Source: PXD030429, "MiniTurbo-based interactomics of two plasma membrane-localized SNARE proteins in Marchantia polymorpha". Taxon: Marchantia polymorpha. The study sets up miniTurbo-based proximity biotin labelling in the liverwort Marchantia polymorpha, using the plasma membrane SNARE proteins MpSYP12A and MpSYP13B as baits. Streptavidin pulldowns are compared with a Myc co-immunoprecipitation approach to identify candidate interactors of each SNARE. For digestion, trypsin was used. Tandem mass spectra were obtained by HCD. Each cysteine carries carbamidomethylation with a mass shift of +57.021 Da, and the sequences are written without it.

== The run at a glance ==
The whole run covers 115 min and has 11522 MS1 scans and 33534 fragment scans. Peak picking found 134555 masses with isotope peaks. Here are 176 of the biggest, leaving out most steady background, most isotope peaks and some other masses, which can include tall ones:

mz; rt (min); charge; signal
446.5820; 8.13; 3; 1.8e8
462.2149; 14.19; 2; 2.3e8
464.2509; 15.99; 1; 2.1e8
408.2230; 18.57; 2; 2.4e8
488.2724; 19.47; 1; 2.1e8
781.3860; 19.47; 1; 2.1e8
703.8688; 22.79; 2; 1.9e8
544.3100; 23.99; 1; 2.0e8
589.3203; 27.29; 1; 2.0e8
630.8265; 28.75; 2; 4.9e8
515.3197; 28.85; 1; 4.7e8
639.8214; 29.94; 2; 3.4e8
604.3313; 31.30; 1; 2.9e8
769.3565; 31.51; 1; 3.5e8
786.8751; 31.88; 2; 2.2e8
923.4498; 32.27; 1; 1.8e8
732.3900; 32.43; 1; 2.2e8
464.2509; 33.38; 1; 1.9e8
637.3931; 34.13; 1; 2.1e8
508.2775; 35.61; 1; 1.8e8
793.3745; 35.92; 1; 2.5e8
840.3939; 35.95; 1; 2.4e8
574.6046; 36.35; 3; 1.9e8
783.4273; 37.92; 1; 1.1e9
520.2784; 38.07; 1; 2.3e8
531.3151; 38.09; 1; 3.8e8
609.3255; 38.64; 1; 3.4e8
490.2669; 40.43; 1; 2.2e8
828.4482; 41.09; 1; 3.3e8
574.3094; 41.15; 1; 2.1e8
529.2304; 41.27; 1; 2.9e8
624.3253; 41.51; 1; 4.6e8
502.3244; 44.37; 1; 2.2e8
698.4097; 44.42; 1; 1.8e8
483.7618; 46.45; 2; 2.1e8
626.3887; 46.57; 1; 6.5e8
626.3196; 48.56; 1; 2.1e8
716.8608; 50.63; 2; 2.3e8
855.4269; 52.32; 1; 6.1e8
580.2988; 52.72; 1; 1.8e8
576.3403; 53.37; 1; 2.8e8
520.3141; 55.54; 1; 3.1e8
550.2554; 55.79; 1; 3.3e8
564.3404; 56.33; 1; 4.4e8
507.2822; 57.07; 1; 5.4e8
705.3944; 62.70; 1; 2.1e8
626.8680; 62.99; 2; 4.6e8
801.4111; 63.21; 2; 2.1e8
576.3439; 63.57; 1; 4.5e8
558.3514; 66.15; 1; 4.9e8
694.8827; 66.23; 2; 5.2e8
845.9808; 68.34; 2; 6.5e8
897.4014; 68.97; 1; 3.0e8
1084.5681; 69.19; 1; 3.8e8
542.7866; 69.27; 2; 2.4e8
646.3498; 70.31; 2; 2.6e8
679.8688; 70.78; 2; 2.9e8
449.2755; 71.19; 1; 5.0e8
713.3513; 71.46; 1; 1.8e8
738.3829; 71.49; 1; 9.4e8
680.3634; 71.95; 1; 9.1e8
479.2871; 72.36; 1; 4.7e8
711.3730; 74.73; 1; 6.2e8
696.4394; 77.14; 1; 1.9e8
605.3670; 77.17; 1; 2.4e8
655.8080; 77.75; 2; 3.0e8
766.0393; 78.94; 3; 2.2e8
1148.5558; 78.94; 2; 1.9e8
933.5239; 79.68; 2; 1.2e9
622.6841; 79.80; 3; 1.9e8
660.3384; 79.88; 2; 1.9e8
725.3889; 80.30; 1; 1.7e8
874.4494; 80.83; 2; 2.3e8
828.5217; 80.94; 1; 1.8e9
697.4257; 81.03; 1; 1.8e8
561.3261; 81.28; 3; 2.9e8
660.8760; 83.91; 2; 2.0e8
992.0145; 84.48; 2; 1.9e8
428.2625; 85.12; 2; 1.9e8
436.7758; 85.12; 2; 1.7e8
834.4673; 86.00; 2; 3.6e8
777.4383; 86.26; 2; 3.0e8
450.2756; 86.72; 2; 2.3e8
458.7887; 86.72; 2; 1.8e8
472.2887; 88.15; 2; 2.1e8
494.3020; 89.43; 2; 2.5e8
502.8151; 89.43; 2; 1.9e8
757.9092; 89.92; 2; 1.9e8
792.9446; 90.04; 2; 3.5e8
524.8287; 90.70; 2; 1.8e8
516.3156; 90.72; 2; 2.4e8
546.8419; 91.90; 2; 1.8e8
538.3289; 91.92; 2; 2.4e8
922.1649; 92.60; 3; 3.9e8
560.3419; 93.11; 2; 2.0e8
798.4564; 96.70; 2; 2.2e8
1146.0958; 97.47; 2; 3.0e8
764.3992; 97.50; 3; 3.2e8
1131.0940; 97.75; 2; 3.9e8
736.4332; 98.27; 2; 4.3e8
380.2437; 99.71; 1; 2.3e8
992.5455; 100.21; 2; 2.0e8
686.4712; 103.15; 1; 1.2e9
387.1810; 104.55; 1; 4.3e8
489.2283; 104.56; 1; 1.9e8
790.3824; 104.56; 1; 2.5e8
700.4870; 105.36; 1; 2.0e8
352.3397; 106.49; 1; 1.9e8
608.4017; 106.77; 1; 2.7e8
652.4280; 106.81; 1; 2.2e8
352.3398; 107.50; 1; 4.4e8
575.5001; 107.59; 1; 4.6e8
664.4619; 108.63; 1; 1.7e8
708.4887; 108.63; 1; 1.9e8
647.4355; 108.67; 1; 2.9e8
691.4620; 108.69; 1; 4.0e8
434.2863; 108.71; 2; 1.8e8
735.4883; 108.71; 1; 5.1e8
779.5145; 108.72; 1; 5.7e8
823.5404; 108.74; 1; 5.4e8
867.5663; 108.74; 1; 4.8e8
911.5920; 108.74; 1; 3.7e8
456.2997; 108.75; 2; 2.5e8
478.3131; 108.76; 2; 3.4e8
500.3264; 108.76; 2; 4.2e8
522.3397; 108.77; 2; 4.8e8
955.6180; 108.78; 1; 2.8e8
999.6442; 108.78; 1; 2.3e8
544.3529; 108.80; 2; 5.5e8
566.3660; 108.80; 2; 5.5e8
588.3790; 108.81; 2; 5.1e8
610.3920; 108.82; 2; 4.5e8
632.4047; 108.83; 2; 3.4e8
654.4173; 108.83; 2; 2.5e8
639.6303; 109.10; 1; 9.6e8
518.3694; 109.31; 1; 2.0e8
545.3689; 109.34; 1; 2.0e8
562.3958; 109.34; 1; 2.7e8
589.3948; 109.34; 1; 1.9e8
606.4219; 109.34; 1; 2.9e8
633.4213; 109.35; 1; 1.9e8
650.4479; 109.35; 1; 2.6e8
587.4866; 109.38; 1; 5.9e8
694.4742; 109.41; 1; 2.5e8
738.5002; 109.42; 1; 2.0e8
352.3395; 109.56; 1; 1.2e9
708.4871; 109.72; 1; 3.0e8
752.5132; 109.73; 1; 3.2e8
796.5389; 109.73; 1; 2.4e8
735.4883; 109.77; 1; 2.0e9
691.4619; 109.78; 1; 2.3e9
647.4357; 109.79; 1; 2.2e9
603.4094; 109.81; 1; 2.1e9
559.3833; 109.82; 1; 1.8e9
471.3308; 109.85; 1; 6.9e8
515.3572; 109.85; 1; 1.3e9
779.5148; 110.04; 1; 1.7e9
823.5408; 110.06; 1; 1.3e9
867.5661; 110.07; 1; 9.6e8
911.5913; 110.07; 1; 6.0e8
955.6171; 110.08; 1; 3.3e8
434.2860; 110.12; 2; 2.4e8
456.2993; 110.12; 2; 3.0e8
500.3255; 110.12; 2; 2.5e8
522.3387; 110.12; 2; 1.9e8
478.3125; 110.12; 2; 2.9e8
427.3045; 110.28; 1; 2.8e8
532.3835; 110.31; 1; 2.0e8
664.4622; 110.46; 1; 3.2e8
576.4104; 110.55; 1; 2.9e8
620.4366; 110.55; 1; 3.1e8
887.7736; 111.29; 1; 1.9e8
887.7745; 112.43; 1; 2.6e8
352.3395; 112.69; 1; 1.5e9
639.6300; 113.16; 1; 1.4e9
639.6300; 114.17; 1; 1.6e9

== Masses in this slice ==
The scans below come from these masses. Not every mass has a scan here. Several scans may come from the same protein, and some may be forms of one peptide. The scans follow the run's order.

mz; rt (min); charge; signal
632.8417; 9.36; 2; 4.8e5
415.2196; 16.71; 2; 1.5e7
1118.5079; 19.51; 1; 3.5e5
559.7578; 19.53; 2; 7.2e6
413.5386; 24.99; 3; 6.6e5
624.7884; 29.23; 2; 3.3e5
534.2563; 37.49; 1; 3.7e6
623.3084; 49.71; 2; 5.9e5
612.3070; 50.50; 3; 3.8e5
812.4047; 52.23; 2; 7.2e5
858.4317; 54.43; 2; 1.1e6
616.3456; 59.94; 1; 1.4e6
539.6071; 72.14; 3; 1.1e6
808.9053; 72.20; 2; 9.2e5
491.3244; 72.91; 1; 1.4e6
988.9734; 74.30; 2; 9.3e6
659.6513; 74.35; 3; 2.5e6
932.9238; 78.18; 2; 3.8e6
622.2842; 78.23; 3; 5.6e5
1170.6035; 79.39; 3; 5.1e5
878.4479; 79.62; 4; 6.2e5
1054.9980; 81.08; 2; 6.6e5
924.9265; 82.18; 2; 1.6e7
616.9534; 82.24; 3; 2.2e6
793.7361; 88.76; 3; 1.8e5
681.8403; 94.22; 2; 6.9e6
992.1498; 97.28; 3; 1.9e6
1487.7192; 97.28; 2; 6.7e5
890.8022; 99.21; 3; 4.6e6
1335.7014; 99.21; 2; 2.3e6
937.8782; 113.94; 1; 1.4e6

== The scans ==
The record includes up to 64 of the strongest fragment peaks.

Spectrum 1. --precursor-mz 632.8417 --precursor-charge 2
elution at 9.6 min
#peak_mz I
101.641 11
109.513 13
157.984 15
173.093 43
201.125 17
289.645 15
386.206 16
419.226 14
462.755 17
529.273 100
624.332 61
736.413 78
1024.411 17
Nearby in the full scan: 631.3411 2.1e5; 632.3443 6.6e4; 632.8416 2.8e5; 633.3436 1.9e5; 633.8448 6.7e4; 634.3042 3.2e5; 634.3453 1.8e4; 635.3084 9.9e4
Peak assignments: no assignments
Ranking: unknown

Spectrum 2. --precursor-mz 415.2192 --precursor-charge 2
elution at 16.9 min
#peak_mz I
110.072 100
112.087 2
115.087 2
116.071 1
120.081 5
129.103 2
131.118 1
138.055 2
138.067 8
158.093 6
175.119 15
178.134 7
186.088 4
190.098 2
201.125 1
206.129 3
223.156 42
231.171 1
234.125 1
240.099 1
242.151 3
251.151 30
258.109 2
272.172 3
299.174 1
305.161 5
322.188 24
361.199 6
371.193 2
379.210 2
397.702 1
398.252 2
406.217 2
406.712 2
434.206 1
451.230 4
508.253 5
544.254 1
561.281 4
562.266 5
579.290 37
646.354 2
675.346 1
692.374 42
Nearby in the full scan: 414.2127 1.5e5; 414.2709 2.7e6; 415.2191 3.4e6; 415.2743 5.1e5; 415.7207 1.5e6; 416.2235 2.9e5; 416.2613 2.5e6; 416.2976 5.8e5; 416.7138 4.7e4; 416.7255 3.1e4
Peak assignments:
110.07 → immonium H
112.09 → immonium R-NH3
158.09 → y_1-NH3
175.12 → y_1
223.16 → a_2
251.15 → b_2
272.17 → y_2
406.22 → p-H2O^2+
561.28 → y_5-H2O
562.27 → y_5-NH3
579.29 → y_5
675.35 → y_6-NH3
692.37 → y_6
Ranking:
  HLGYSPR - 65%
Protein: NAD(P)-binding domain-containing protein (AXG93_3756s1020, A0A176VIH3), if the peptide is right

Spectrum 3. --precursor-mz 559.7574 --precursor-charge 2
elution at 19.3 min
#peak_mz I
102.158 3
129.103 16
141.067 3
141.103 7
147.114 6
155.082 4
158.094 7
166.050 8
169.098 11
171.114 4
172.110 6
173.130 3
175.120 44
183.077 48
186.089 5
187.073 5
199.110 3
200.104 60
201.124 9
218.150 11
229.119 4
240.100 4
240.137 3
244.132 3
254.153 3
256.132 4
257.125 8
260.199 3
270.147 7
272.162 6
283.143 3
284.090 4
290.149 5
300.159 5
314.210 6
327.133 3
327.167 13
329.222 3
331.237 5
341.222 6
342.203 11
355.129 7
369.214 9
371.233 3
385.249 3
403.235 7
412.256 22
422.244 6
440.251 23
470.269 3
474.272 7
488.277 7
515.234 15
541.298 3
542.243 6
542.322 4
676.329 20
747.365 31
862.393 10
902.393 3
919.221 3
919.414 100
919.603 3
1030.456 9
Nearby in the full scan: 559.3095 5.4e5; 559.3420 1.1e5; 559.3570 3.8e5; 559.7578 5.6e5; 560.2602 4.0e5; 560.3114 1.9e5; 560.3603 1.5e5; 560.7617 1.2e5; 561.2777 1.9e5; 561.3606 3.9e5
Peak assignments:
158.09 → y_1-NH3
172.11 → a_2
175.12 → y_1
183.08 → b_2-NH3
186.09 → internal QG
187.07 → internal DA
200.10 → b_2
201.12 → internal LD-CO
229.12 → internal LD
240.10 → b_3-NH3
254.15 → internal SAL-H2O
257.13 → b_3
272.16 → internal SAL
290.15 → y_2
300.16 → internal ALD
355.13 → b_4-NH3
403.24 → y_3
474.27 → y_4
515.23 → y_10-H2O^2+
676.33 → y_6
747.37 → y_7
862.39 → y_8
902.39 → y_9-NH3
919.41 → y_9
1030.46 → y_10-NH3
Ranking:
  AQGDADSALDR - 99%
Protein: 40S ribosomal protein S21 (AXG93_1862s1290, A0A176W9D1)

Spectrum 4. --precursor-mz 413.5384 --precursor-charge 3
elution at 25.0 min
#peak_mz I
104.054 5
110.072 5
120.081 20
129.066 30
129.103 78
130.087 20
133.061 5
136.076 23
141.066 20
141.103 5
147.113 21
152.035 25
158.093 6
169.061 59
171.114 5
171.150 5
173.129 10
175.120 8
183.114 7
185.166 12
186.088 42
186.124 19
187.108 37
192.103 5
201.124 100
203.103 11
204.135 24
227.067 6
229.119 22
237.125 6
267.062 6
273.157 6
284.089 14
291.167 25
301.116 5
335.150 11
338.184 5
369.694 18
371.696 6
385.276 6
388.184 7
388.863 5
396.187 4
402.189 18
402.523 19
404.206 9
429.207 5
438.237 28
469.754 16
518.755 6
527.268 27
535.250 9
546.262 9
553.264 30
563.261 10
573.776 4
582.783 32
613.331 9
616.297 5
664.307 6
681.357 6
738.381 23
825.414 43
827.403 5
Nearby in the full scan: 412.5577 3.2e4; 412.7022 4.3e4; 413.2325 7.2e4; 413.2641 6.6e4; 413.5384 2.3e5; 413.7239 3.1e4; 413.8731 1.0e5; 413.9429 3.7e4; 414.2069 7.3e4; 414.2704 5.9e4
Peak assignments:
120.08 → immonium F
129.10 → y_1-H2O
130.09 → y_1-NH3
147.11 → y_1
158.09 → a_2
169.06 → b_2-NH3
173.13 → internal LS-CO
183.11 → internal LS-H2O
186.09 → b_2
186.12 → y_2-H2O
187.11 → y_2-NH3
201.12 → internal LS
204.14 → y_2
229.12 → internal DL
273.16 → y_3-H2O
284.09 → b_3-NH3
291.17 → y_3
301.12 → b_3
369.69 → y_7^2+
388.18 → internal SGKD
396.19 → b_4-H2O
404.21 → y_8-H2O^2+
438.24 → y_4
469.75 → y_9^2+
518.76 → y_10-NH3^2+
527.27 → y_10^2+
535.25 → y_5-H2O
553.26 → y_5
582.78 → y_11-NH3^2+
681.36 → y_6
738.38 → y_7
825.41 → y_8
Ranking:
  GQDLSGKDFSGK - 99%
Protein: Uncharacterized protein (AXG93_517s1360, A0A176VJY3)

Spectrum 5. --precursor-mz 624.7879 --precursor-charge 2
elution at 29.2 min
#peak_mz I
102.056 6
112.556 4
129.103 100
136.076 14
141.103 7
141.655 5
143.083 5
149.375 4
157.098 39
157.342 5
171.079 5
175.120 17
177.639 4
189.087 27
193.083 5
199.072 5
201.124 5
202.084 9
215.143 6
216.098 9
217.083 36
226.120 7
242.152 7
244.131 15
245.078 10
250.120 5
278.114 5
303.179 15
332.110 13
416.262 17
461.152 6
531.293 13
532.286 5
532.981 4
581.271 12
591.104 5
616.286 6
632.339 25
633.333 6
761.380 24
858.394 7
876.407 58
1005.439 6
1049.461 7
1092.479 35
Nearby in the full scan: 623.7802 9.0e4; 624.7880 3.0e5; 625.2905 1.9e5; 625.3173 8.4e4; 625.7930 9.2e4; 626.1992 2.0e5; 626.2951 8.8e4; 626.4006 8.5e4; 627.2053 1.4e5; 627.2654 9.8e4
Peak assignments:
102.06 → immonium E
129.10 → a_2
157.10 → b_2
175.12 → y_1
189.09 → internal SE-CO
199.07 → internal SE-H2O
217.08 → internal SE
226.12 → b_3-H2O
242.15 → internal IQ
244.13 → b_3
245.08 → internal ED
303.18 → y_2
332.11 → internal SED
416.26 → y_3
461.15 → internal SEDE
531.29 → y_4
616.29 → p-NH3^2+
632.34 → y_5
761.38 → y_6
858.39 → y_7-H2O
876.41 → y_7
1005.44 → y_8
1092.48 → y_9
Ranking:
  GVSEDETDIQR - 99%
Protein: Calcium-transporting ATPase (Mp_6g04050, A0AAF6BNC2)

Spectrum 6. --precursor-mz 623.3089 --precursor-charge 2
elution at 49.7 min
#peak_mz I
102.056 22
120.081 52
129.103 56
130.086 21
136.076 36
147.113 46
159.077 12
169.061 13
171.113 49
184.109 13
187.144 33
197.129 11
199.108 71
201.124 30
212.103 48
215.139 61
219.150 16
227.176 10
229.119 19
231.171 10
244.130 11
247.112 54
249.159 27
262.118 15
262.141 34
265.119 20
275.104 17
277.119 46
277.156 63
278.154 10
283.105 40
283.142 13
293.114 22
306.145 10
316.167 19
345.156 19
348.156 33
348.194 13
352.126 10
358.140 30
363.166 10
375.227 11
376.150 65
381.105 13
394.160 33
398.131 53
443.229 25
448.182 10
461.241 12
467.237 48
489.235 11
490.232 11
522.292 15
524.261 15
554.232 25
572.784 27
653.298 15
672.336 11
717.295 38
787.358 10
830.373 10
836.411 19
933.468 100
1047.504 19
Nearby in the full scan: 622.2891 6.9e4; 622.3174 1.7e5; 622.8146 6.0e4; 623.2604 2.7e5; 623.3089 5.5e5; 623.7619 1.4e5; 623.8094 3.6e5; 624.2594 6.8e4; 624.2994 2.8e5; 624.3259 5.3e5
Peak assignments:
102.06 → immonium E
120.08 → immonium F
129.10 → y_1-H2O
130.09 → y_1-NH3
147.11 → y_1
171.11 → a_2
199.11 → b_2
244.13 → y_2-H2O
262.14 → y_2
283.14 → internal PGQ
375.23 → y_3
467.24 → y_8^2+
522.29 → y_4
524.26 → y_9^2+
572.78 → y_10^2+
672.34 → internal PGQEFI
836.41 → y_7
933.47 → y_8
1047.50 → y_9
Ranking:
  TPNPGQEFIDK - 99%
Protein: Lipocalin/cytosolic fatty-acid binding domain-containing protein (AXG93_2294s1110, A0A176WHH1)

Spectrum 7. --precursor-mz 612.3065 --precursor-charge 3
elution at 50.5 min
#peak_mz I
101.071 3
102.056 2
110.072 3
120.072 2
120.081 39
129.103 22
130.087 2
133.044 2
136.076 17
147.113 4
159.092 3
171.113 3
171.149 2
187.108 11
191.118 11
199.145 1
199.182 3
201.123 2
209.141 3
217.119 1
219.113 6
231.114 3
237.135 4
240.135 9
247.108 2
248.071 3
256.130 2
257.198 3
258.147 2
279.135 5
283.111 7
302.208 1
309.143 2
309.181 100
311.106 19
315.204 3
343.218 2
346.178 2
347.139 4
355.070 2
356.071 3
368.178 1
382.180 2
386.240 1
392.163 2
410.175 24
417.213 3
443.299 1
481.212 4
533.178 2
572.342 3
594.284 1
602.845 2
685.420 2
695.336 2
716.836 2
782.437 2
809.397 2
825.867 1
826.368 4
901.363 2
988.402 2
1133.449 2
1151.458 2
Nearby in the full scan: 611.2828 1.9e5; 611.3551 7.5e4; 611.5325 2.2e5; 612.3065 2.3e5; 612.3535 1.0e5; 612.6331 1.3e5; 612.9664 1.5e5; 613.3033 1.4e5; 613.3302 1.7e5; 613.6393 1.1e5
Peak assignments: no assignments
Ranking: no confident match

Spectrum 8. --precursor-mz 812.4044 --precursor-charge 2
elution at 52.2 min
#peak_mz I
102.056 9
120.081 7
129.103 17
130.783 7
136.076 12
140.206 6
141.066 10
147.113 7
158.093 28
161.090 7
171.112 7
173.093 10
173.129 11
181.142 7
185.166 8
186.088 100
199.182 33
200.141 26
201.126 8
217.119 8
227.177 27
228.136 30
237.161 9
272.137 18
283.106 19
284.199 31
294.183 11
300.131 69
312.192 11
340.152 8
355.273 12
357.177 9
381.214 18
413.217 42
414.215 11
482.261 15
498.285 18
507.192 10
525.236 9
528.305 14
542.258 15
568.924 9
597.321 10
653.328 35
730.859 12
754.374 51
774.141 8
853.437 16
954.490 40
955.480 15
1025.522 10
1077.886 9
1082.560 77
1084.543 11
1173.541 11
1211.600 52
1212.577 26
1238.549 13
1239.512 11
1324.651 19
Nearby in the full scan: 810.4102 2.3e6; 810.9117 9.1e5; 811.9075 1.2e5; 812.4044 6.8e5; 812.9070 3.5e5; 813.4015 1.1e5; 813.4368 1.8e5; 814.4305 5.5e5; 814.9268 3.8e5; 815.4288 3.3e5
Peak assignments:
102.06 → immonium E
120.08 → immonium F
129.10 → y_1-H2O
147.11 → y_1
158.09 → a_2
173.09 → internal AT
173.13 → internal TV-CO
186.09 → b_2
200.14 → internal NL-CO
201.13 → internal TV
228.14 → internal NL
272.14 → a_3
283.11 → b_3-NH3
294.18 → y_2
300.13 → b_3
357.18 → internal NLE
381.21 → y_3
413.22 → b_4
482.26 → y_4
525.24 → b_5-NH3
542.26 → b_5
653.33 → y_6
754.37 → y_7
853.44 → y_8
954.49 → y_9
1025.52 → y_10
1082.56 → y_11
1211.60 → y_12
Ranking:
  NANLEGATVTGNTSFK - 99%
Protein: Uncharacterized protein (AXG93_517s1360, A0A176VJY3)

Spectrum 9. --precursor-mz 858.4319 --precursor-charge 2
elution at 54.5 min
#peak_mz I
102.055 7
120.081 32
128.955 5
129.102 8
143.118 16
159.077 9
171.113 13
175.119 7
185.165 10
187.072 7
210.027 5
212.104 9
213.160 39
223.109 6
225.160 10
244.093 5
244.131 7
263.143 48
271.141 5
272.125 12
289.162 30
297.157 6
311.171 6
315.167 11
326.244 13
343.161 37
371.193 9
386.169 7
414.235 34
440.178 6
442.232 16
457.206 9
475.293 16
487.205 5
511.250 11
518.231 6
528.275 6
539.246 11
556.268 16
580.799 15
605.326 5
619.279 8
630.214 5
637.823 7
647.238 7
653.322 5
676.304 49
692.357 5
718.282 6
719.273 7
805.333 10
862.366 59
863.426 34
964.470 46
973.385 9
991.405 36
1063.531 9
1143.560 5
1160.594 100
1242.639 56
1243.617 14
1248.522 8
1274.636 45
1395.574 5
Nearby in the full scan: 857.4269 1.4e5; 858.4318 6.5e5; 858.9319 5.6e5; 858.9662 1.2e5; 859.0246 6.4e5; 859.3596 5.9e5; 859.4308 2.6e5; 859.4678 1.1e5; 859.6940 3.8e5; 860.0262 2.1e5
Peak assignments:
143.12 → a_2
171.11 → b_2
244.09 → internal ADG
271.14 → internal GVN
272.13 → internal DGV
311.17 → internal VNP
315.17 → a_4
343.16 → b_4
386.17 → internal DGVN
414.24 → a_5
442.23 → b_5
528.28 → a_6
539.25 → b_6-NH3
556.27 → b_6
580.80 → y_11^2+
605.33 → y_5
637.82 → y_12^2+
653.32 → b_7
692.36 → y_6
863.43 → y_8
964.47 → y_9
1063.53 → y_10
1143.56 → y_11-NH3
1160.59 → y_11
1274.64 → y_12
Ranking:
  VADGVNPVTGNSTRDTL - 99%
Protein: Uncharacterized protein (AXG93_517s1360, A0A176VJY3)

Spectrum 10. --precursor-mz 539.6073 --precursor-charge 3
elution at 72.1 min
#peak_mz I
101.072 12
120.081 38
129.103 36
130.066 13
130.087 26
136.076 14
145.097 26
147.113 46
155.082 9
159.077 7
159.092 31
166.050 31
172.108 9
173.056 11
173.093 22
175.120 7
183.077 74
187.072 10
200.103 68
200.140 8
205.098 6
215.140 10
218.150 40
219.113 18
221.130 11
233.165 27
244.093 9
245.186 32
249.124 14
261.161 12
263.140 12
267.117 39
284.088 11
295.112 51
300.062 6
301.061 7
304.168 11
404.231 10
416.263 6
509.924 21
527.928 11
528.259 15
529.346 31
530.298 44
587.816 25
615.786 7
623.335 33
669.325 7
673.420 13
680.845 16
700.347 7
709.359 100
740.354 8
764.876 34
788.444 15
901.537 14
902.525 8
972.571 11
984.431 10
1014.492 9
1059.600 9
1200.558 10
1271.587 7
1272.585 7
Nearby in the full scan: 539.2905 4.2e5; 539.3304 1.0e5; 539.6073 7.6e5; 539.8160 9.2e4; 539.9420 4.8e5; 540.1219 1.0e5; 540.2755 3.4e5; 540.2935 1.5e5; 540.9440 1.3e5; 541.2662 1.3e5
Compared with scan 3, this peptide measures about 498.30 Da heavier. Recurring here: that scan's b_2. Shifted by that mass: that scan's y_1 to 673.42 (y_5 here), y_2 to 788.44 (y_6 here), y_3 to 901.54 (y_7 here), y_4 to 972.57 (y_8 here).
Peak assignments:
101.07 → immonium Q
129.10 → y_1-H2O
130.09 → y_1-NH3
147.11 → y_1
159.08 → internal SA
159.09 → immonium W
172.11 → a_2
173.06 → internal GD
183.08 → b_2-NH3
187.07 → internal DA
200.10 → b_2
200.14 → y_2-H2O
218.15 → y_2
244.09 → internal GDA
404.23 → y_3
530.30 → y_9^2+
587.82 → y_10^2+
623.34 → y_11^2+
673.42 → y_5
680.85 → y_12^2+
709.36 → y_13^2+
764.88 → y_14-NH3^2+
788.44 → y_6
901.54 → y_7
972.57 → y_8
1059.60 → y_9
Ranking:
  AQGDADSALDRLWAK - 99%
Protein: 40S ribosomal protein S21 (AXG93_1862s1290, A0A176W9D1)

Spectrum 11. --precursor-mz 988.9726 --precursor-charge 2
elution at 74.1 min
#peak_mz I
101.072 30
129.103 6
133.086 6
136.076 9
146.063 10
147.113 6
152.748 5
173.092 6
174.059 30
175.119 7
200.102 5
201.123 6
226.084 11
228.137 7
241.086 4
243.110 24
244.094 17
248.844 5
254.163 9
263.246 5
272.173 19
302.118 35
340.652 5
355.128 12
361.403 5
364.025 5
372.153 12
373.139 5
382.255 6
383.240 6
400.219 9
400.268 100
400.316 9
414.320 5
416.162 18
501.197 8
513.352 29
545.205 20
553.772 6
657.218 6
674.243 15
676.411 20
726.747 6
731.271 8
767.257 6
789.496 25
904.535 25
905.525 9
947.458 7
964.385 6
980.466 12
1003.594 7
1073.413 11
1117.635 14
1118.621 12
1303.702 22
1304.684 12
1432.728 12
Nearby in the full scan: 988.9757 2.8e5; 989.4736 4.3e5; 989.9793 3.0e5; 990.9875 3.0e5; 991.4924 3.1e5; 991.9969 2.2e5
Peak assignments:
101.07 → immonium Q
129.10 → y_1-H2O
136.08 → immonium Y
146.06 → a_1
147.11 → y_1
174.06 → b_1
226.08 → internal NE-H2O
243.11 → internal QN
244.09 → internal NE
254.16 → internal PR
302.12 → b_2
372.15 → internal QNE
382.26 → y_3-H2O
383.24 → y_3-NH3
400.27 → y_3
416.16 → b_3
501.20 → internal QNEE
513.35 → y_4
545.21 → b_4
657.22 → b_5-NH3
674.24 → b_5
676.41 → y_5
731.27 → b_6
789.50 → y_6
904.54 → y_7
980.47 → p-NH3^2+
1003.59 → y_8
1073.41 → b_9
1117.64 → y_9
1303.70 → y_11
1432.73 → y_12
Ranking:
  (ac)-MQNEEGENVDLYIPRK - 99%
Protein: 40S ribosomal protein S21 (AXG93_1862s1290, A0A176W9D1)

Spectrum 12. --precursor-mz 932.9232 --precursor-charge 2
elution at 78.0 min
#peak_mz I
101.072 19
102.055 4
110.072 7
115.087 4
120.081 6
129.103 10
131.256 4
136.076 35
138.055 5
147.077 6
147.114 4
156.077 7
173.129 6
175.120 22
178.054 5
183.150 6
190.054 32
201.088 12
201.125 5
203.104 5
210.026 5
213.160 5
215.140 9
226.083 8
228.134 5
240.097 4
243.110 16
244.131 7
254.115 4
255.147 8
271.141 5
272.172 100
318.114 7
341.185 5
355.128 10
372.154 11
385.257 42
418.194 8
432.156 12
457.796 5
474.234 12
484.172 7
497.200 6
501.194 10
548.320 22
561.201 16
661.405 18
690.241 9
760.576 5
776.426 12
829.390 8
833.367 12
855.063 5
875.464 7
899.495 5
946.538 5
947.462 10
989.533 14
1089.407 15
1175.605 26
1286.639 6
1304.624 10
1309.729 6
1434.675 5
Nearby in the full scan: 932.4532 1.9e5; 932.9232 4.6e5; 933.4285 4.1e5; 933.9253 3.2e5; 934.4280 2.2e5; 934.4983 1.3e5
Peak assignments:
101.07 → immonium Q
102.06 → immonium E
136.08 → immonium Y
175.12 → y_1
190.05 → b_1
243.11 → internal QN
254.12 → b_2-CH4SO
255.15 → y_2-NH3
272.17 → y_2
318.11 → b_2
372.15 → internal QNE
385.26 → y_3
432.16 → b_3
497.20 → b_4-CH4SO
501.19 → internal QNEE
548.32 → y_4
561.20 → b_4
661.41 → y_5
690.24 → b_5
776.43 → y_6
829.39 → y_14-H2O^2+
989.53 → y_8
1089.41 → b_9
1175.61 → y_10
1286.64 → y_11-H2O
Ranking:
  (ac)-M(ox)QNEEGENVDLYIPR - 99%
Protein: 40S ribosomal protein S21 (AXG93_1862s1290, A0A176W9D1)

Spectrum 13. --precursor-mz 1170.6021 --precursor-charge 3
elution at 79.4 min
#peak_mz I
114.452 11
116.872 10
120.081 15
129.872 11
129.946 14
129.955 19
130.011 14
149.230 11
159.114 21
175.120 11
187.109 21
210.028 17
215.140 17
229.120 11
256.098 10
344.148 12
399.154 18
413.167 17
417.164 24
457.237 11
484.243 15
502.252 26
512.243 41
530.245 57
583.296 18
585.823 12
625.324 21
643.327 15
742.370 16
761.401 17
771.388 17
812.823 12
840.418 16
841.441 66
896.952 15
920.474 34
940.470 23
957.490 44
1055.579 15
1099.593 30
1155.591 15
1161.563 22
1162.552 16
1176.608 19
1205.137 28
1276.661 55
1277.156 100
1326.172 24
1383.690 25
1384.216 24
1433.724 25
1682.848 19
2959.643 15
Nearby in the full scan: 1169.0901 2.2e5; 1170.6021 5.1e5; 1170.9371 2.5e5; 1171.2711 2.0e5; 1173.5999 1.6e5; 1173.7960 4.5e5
Peak assignments:
159.11 → a_2
187.11 → b_2
215.14 → internal IT
399.15 → b_4-H2O
417.16 → b_4
502.25 → a_5
512.24 → b_5-H2O
530.25 → b_5
585.82 → y_11^2+
625.32 → b_6-H2O
643.33 → b_6
761.40 → y_6
840.42 → b_8-H2O
841.44 → y_18^2+
920.47 → y_20^2+
940.47 → b_9-NH3
957.49 → b_9
1099.59 → y_10
1276.66 → y_30^2+
1277.16 → y_30^2+ 13C
1326.17 → y_31^2+
1433.72 → y_33^2+
Ranking:
  SVDDLITNVGSGGGGAVAVSAPSAGGAAAPAAVEKVEEK with an M+1 precursor - 90%
Protein: 60S acidic ribosomal protein P1 (AXG93_1275s1220, A0A176VN31)

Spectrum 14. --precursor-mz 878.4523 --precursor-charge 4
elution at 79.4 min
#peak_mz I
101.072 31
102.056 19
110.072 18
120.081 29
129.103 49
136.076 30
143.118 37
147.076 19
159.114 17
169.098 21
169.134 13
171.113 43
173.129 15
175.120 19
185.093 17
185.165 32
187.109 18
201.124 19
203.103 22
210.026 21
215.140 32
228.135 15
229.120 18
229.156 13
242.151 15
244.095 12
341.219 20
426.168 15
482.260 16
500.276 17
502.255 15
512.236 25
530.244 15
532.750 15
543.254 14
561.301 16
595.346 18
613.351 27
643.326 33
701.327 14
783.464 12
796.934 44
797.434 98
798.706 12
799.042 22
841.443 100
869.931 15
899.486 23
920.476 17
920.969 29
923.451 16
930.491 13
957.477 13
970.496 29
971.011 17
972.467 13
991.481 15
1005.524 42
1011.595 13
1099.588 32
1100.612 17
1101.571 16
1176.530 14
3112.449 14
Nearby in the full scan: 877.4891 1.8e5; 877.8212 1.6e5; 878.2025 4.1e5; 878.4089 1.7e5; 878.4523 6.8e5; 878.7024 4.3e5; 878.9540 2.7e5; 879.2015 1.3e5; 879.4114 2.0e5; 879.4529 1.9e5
Peak assignments:
102.06 → immonium E
129.10 → y_1-H2O
159.11 → a_2
169.10 → b_2-H2O
187.11 → b_2
203.10 → y_3^2+
228.14 → internal GAV
242.15 → internal AVA
341.22 → internal AVAV
512.24 → b_5-H2O
530.24 → b_5
561.30 → y_18^3+
643.33 → b_6
841.44 → y_18^2+
920.48 → y_20^2+
920.97 → y_20^2+ 13C
957.48 → b_9
1005.52 → y_22^2+
1099.59 → y_10
Ranking:
  SVDDLITNVGSGGGGAVAVSAPSAGGAAAPAAVEKVEEK with an M+2 precursor - 60%
Protein: 60S acidic ribosomal protein P1 (AXG93_1275s1220, A0A176VN31), if the peptide is right

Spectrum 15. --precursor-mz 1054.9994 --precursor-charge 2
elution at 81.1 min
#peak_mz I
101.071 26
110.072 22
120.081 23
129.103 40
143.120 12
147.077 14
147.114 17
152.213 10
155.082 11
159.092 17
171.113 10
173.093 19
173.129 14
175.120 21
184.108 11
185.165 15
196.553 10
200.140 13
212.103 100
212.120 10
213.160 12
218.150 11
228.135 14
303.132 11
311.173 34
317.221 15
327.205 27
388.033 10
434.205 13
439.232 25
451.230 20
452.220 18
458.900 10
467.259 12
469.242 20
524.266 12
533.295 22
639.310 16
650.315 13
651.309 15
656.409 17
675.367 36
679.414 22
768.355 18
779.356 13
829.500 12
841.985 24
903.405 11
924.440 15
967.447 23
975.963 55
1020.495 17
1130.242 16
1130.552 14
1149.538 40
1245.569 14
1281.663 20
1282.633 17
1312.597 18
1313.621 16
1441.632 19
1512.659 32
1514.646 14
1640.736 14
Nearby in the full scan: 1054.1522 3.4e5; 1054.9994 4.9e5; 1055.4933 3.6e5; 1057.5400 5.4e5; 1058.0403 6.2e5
Peak assignments:
101.07 → immonium Q
129.10 → y_1-H2O
147.11 → y_1
200.14 → y_2-H2O
218.15 → y_2
228.14 → a_3
311.17 → internal PNV
317.22 → y_3
439.23 → internal PNVQ
451.23 → b_5-H2O
452.22 → b_5-NH3
469.24 → b_5
533.30 → y_5
639.31 → internal PNVQAE
650.32 → b_7-H2O
651.31 → b_7-NH3
675.37 → y_7
779.36 → b_8-H2O
967.45 → y_18-NH3^2+
975.96 → y_18^2+
1020.50 → y_10
1149.54 → y_11
1312.60 → y_12
1441.63 → y_13
1512.66 → y_14
1640.74 → y_15
Ranking:
  GTPNVQAEYEDMVAASEVAK - 99%
Protein: Major facilitator superfamily (MFS) profile domain-containing protein (AXG93_3241s1020, A0A176W9Q8)

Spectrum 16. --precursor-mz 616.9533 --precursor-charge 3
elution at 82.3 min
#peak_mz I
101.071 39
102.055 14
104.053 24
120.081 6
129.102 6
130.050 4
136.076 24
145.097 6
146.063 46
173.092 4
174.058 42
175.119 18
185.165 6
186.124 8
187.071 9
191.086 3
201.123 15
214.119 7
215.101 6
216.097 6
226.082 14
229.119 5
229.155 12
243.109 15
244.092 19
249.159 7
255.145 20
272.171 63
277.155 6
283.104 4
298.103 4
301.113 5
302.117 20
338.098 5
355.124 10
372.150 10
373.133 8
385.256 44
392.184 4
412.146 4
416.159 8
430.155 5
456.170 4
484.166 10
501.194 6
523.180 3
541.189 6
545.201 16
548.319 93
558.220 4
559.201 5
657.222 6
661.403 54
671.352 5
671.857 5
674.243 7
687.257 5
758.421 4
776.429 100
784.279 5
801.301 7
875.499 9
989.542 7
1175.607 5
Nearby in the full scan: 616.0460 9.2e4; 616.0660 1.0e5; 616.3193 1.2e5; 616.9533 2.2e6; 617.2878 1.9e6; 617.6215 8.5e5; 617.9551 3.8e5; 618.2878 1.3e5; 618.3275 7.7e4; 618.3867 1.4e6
Against scan 12, this peptide measures about 15.99 Da lighter. The peaks in common include scan 12's y_1, y_2, y_3, y_4, y_5, y_6, y_8 and y_10. Shifted by that mass: scan 12's b_1 to 174.06, b_2 to 302.12, b_3 to 416.16, b_4 to 545.20, b_5 to 674.24.
Peak assignments:
101.07 → immonium Q
102.06 → immonium E
104.05 → immonium M
136.08 → immonium Y
146.06 → a_1
174.06 → b_1
175.12 → y_1
186.12 → internal NV-CO
187.07 → internal EG
201.12 → internal DL-CO
214.12 → internal NV
215.10 → internal VD
216.10 → internal NE-CO
226.08 → internal NE-H2O
229.12 → internal DL
243.11 → internal QN
244.09 → internal NE
249.16 → internal LY-CO
255.15 → y_2-NH3
272.17 → y_2
277.16 → internal LY
283.10 → internal GEN-H2O
301.11 → internal GEN
302.12 → b_2
355.12 → internal NEE-H2O
372.15 → internal QNE
373.13 → internal NEE
385.26 → y_3
392.18 → internal DLY
416.16 → b_3
430.16 → internal NEEG
501.19 → internal QNEE
545.20 → b_4
548.32 → y_4
657.22 → b_5-NH3
661.40 → y_5
674.24 → b_5
758.42 → y_6-H2O
776.43 → y_6
875.50 → y_7
989.54 → y_8
1175.61 → y_10
Ranking:
  (ac)-MQNEEGENVDLYIPR - 99%
Protein: 40S ribosomal protein S21 (AXG93_1862s1290, A0A176W9D1)

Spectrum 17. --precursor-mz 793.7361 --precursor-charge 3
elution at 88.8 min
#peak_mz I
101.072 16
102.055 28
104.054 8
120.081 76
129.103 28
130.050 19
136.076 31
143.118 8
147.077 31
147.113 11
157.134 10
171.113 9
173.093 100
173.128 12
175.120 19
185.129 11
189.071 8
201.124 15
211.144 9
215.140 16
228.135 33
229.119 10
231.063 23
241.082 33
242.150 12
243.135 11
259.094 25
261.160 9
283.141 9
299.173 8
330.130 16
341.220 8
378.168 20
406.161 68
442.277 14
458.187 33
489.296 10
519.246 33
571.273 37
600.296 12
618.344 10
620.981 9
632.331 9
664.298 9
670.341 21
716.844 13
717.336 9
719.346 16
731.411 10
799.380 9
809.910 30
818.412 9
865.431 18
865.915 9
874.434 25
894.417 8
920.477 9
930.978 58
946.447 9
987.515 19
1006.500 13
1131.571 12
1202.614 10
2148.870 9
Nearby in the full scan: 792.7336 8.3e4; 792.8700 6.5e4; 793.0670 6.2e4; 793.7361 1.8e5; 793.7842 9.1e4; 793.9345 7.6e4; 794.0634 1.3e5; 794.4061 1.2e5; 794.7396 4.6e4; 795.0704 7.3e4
Peak assignments:
102.06 → a_1
120.08 → immonium F
130.05 → b_1
175.12 → y_1
201.12 → internal EV-CO
215.14 → internal LE-CO
229.12 → internal EV
241.08 → b_2-H2O
243.14 → internal LE
259.09 → b_2
261.16 → internal FI
378.17 → a_3
406.16 → b_3
489.30 → y_3
519.25 → b_4
618.34 → y_4
632.33 → b_5
731.41 → y_5
809.91 → y_14^2+
865.43 → y_15-H2O^2+
865.92 → y_15-NH3^2+
874.43 → y_15^2+
930.98 → y_16^2+
987.52 → y_17^2+
1131.57 → y_9
1202.61 → y_10
Ranking:
  (ac)-SEFILESSKNAGDEVLEKWR - 99%
Protein: Calcium-transporting ATPase (Mp_6g04050, A0AAF6BNC2)

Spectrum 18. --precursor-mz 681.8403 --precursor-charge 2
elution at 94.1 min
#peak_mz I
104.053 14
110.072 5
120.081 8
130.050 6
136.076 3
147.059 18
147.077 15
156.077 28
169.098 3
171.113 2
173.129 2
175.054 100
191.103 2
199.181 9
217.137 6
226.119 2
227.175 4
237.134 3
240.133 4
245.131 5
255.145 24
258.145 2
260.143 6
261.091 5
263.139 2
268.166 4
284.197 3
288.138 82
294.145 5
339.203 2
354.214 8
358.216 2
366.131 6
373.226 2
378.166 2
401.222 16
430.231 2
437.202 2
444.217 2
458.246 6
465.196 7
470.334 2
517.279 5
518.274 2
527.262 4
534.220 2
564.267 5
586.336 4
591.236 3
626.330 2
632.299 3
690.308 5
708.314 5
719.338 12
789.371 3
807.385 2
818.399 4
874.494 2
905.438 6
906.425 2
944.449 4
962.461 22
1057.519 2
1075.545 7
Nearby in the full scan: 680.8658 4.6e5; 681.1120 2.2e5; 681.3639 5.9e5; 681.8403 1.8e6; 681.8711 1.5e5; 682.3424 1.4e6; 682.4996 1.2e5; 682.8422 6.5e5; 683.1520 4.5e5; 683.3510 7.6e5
Peak assignments: no assignments
Ranking: no reliable match

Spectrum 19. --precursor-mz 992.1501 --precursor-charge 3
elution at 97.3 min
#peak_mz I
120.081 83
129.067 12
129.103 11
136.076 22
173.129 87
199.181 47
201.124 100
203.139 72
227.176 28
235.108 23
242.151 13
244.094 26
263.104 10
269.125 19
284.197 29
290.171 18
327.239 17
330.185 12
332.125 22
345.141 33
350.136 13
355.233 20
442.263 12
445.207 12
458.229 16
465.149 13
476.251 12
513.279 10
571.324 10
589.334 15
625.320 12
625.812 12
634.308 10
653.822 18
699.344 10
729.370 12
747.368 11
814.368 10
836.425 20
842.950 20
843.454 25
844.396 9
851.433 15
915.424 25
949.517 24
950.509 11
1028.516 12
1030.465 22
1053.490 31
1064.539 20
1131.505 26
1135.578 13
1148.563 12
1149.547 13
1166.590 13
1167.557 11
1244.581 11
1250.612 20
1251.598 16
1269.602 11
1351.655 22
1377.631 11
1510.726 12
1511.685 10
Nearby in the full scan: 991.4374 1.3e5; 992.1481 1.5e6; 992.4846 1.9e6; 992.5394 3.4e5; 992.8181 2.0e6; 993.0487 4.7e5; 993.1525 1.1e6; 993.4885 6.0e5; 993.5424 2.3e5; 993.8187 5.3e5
Peak assignments:
120.08 → immonium F
129.07 → internal GA
173.13 → internal SL-CO
199.18 → a_2
201.12 → internal SL
203.14 → y_2
227.18 → b_2
235.11 → internal SF
242.15 → internal LGA
244.09 → internal GAD
263.10 → internal FD
284.20 → b_3
290.17 → y_3
327.24 → a_4
332.13 → internal FDS-H2O
345.14 → internal TGAD
350.14 → internal FDS
355.23 → b_4
442.26 → b_5
571.32 → b_6-H2O
589.33 → b_6
625.81 → y_12^2+
836.43 → y_8
851.43 → b_8
949.52 → y_9
1053.49 → b_10
1064.54 → y_10
1135.58 → y_11
1148.56 → b_11-H2O
1166.59 → b_11
1167.56 → b_23-H2O^2+
1250.61 → y_12
1269.60 → b_25^2+
1351.66 → y_13
1377.63 → b_27-H2O^2+
1510.73 → b_15
Ranking:
  LLGASFFDSDLTGADLTDADLRGADFSLA - 99%
Protein: Uncharacterized protein (AXG93_517s1360, A0A176VJY3)

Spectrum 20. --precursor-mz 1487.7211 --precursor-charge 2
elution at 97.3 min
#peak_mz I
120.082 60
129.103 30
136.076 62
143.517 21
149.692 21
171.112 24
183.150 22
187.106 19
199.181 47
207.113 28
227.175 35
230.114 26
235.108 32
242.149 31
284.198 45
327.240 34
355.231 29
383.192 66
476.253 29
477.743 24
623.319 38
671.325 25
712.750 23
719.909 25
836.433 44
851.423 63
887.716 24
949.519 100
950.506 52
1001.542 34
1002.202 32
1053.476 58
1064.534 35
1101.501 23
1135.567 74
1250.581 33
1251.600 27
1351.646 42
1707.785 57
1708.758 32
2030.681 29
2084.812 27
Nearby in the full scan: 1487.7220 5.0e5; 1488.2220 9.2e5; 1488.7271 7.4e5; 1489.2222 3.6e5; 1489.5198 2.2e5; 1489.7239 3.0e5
Same neutral mass as scan 19, at another charge and at about the same time. Shared peaks include scan 19's b_4, b_8, b_10, y_8, y_9, y_10, y_11 and y_13.
Peak assignments:
120.08 → immonium F
171.11 → internal LG
199.18 → a_2
207.11 → internal SF-CO
227.18 → b_2
230.11 → internal TGA
235.11 → internal SF
242.15 → internal LGA
284.20 → b_3
327.24 → a_4
355.23 → b_4
836.43 → y_8
851.42 → b_8
949.52 → y_9
1053.48 → b_10
1064.53 → y_10
1135.57 → y_11
1250.58 → y_12
1351.65 → y_13
1707.79 → y_17
Ranking:
  LLGASFFDSDLTGADLTDADLRGADFSLA - 90%
Protein: Uncharacterized protein (AXG93_517s1360, A0A176VJY3)

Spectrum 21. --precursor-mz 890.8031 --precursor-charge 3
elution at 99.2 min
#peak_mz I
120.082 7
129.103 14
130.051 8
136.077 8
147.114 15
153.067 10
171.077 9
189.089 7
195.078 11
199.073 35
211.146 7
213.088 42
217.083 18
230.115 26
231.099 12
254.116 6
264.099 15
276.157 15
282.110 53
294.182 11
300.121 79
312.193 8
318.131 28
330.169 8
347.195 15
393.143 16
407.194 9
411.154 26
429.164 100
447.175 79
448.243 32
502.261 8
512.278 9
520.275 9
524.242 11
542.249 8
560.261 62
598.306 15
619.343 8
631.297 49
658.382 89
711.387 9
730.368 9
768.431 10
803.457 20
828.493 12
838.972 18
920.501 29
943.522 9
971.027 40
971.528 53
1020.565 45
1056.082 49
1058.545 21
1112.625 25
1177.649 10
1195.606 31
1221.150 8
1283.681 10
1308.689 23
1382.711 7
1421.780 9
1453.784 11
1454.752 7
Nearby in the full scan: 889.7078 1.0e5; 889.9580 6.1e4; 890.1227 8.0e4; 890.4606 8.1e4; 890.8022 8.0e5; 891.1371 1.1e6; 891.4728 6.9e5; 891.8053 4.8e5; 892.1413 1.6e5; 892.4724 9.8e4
Peak assignments:
129.10 → y_1-H2O
130.05 → b_1
136.08 → immonium Y
147.11 → y_1
171.08 → internal TS-H2O
189.09 → internal TS
199.07 → internal SE-H2O
211.15 → internal IP
213.09 → b_2-H2O
217.08 → internal SE
231.10 → b_2
276.16 → y_2
294.18 → internal PIT-H2O
300.12 → b_3-H2O
312.19 → internal PIT
318.13 → b_3
330.17 → y_3-NH3
347.20 → y_3
407.19 → internal TYAA
429.16 → b_4-H2O
447.18 → b_4
448.24 → y_4
512.28 → internal PITAE
542.25 → b_5-H2O
560.26 → b_5
598.31 → y_11^2+
631.30 → b_6
658.38 → y_6
711.39 → y_13^2+
730.37 → b_7
803.46 → y_15^2+
828.49 → y_8
838.97 → y_16^2+
920.50 → y_17^2+
943.52 → y_9
971.03 → y_18^2+
971.53 → y_18^2+ 13C
1020.57 → y_19^2+
1056.08 → y_20^2+
1058.55 → y_10
1112.63 → y_21^2+
1195.61 → y_11
1308.69 → y_12
1421.78 → y_13
Ranking:
  (ac)-STSELAVTYAALILHDDGIPITAEK - 99%
Protein: 60S acidic ribosomal protein P1 (AXG93_1275s1220, A0A176VN31)

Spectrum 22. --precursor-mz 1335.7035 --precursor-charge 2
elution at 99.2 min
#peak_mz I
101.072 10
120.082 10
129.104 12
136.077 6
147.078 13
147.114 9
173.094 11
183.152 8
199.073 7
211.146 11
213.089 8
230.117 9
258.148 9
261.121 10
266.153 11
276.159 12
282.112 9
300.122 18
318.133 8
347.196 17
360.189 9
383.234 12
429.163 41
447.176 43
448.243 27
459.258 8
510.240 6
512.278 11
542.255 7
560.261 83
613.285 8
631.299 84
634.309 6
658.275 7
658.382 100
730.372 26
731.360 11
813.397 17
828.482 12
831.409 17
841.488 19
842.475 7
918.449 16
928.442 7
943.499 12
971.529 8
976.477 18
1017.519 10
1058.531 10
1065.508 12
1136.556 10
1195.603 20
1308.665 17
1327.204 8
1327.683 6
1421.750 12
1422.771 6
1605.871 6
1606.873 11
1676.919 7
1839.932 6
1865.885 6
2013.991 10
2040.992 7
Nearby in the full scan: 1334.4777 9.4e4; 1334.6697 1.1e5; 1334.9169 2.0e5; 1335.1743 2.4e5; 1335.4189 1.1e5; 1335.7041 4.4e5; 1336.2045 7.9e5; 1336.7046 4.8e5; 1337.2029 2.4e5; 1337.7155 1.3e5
The same neutral mass as scan 21, at another charge and at about the same time. Shared peaks include that scan's y_3, y_4, y_6, y_8, y_10, y_11, y_12 and y_13.
Peak assignments:
129.10 → y_1-H2O
136.08 → immonium Y
147.11 → y_1
173.09 → internal TA
183.15 → internal IP-CO
211.15 → internal IP
213.09 → b_2-H2O
258.15 → y_2-H2O
276.16 → y_2
300.12 → b_3-H2O
318.13 → b_3
347.20 → y_3
383.23 → internal PITA
429.16 → b_4-H2O
447.18 → b_4
448.24 → y_4
512.28 → internal PITAE
542.26 → b_5-H2O
560.26 → b_5
613.29 → b_6-H2O
631.30 → b_6
658.38 → y_6
730.37 → b_7
813.40 → b_8-H2O
828.48 → y_8
831.41 → b_8
943.50 → y_9
976.48 → b_9-H2O
1058.53 → y_10
1065.51 → b_10
1136.56 → b_11
1195.60 → y_11
1308.67 → y_12
1327.20 → p-NH3^2+
1421.75 → y_13
1605.87 → y_15
1606.87 → y_15 13C
1676.92 → y_16
Ranking:
  (ac)-STSELAVTYAALILHDDGIPITAEK - 99%
Protein: 60S acidic ribosomal protein P1 (AXG93_1275s1220, A0A176VN31)

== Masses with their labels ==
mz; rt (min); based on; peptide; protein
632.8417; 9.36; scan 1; unlabelled; -
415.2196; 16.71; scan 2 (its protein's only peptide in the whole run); HLGYSPR (uncertain); NAD(P)-binding domain-containing protein (A0A176VIH3), if the peptide is right (rests on one peptide)
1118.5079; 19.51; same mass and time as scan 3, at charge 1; AQGDADSALDR; 40S ribosomal protein S21 (A0A176W9D1)
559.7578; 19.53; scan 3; AQGDADSALDR; 40S ribosomal protein S21 (A0A176W9D1)
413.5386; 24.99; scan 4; GQDLSGKDFSGK; Uncharacterized protein (A0A176VJY3)
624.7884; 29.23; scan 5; GVSEDETDIQR; Calcium-transporting ATPase (A0AAF6BNC2)
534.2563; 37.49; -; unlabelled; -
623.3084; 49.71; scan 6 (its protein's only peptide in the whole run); TPNPGQEFIDK; Lipocalin/cytosolic fatty-acid binding domain-containing protein (A0A176WHH1) (rests on one peptide)
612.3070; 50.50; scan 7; unlabelled; -
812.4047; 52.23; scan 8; NANLEGATVTGNTSFK; Uncharacterized protein (A0A176VJY3)
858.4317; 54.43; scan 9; VADGVNPVTGNSTRDTL; Uncharacterized protein (A0A176VJY3)
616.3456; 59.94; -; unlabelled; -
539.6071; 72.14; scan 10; AQGDADSALDRLWAK; 40S ribosomal protein S21 (A0A176W9D1)
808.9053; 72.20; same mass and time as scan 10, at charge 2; AQGDADSALDRLWAK; 40S ribosomal protein S21 (A0A176W9D1)
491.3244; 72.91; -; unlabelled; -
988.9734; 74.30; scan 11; (ac)-MQNEEGENVDLYIPRK; 40S ribosomal protein S21 (A0A176W9D1)
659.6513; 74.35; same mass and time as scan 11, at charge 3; (ac)-MQNEEGENVDLYIPRK; 40S ribosomal protein S21 (A0A176W9D1)
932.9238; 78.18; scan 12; (ac)-M(ox)QNEEGENVDLYIPR; 40S ribosomal protein S21 (A0A176W9D1)
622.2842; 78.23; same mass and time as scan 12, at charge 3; (ac)-M(ox)QNEEGENVDLYIPR; 40S ribosomal protein S21 (A0A176W9D1)
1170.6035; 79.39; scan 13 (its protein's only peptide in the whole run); SVDDLITNVGSGGGGAVAVSAPSAGGAAAPAAVEKVEEK with an M+1 precursor; 60S acidic ribosomal protein P1 (A0A176VN31) (rests on one peptide)
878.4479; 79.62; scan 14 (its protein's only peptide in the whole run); SVDDLITNVGSGGGGAVAVSAPSAGGAAAPAAVEKVEEK with an M+2 precursor (uncertain); 60S acidic ribosomal protein P1 (A0A176VN31), if the peptide is right (rests on one peptide)
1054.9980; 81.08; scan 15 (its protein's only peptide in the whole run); GTPNVQAEYEDMVAASEVAK; Major facilitator superfamily (MFS) profile domain-containing protein (A0A176W9Q8) (rests on one peptide)
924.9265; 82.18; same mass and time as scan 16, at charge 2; (ac)-MQNEEGENVDLYIPR; 40S ribosomal protein S21 (A0A176W9D1)
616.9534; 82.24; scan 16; (ac)-MQNEEGENVDLYIPR; 40S ribosomal protein S21 (A0A176W9D1)
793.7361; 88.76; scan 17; (ac)-SEFILESSKNAGDEVLEKWR; Calcium-transporting ATPase (A0AAF6BNC2)
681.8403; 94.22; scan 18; unlabelled; -
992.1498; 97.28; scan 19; LLGASFFDSDLTGADLTDADLRGADFSLA; Uncharacterized protein (A0A176VJY3)
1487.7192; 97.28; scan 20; LLGASFFDSDLTGADLTDADLRGADFSLA; Uncharacterized protein (A0A176VJY3)
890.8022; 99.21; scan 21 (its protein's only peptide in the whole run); (ac)-STSELAVTYAALILHDDGIPITAEK; 60S acidic ribosomal protein P1 (A0A176VN31) (rests on one peptide)
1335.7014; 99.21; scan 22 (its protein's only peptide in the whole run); (ac)-STSELAVTYAALILHDDGIPITAEK; 60S acidic ribosomal protein P1 (A0A176VN31) (rests on one peptide)
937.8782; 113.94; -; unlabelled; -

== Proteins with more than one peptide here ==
- Scans 3, 10, 11, 12 and 16: 4 peptides of 40S ribosomal protein S21 (AXG93_1862s1290, A0A176W9D1). These scans cover residues 88-103 and 147-161 of its 168 residues.
- Scans 4, 8, 9, 19 and 20: 4 peptides of Uncharacterized protein (AXG93_517s1360, A0A176VJY3). These scans cover residues 116-127, 149-177, 186-201 and 226-242 of its 246 residues.
- Scans 5 and 17: 2 peptides of Calcium-transporting ATPase (Mp_6g04050, A0AAF6BNC2). These scans cover residues 2-21 and 128-138 of its 1033 residues.
- Scans 13, 21 and 22: 2 peptides of 60S acidic ribosomal protein P1 (AXG93_1275s1220, A0A176VN31). These scans cover residues 2-26 and 54-92 of its 110 residues. Scan 14 may belong here too.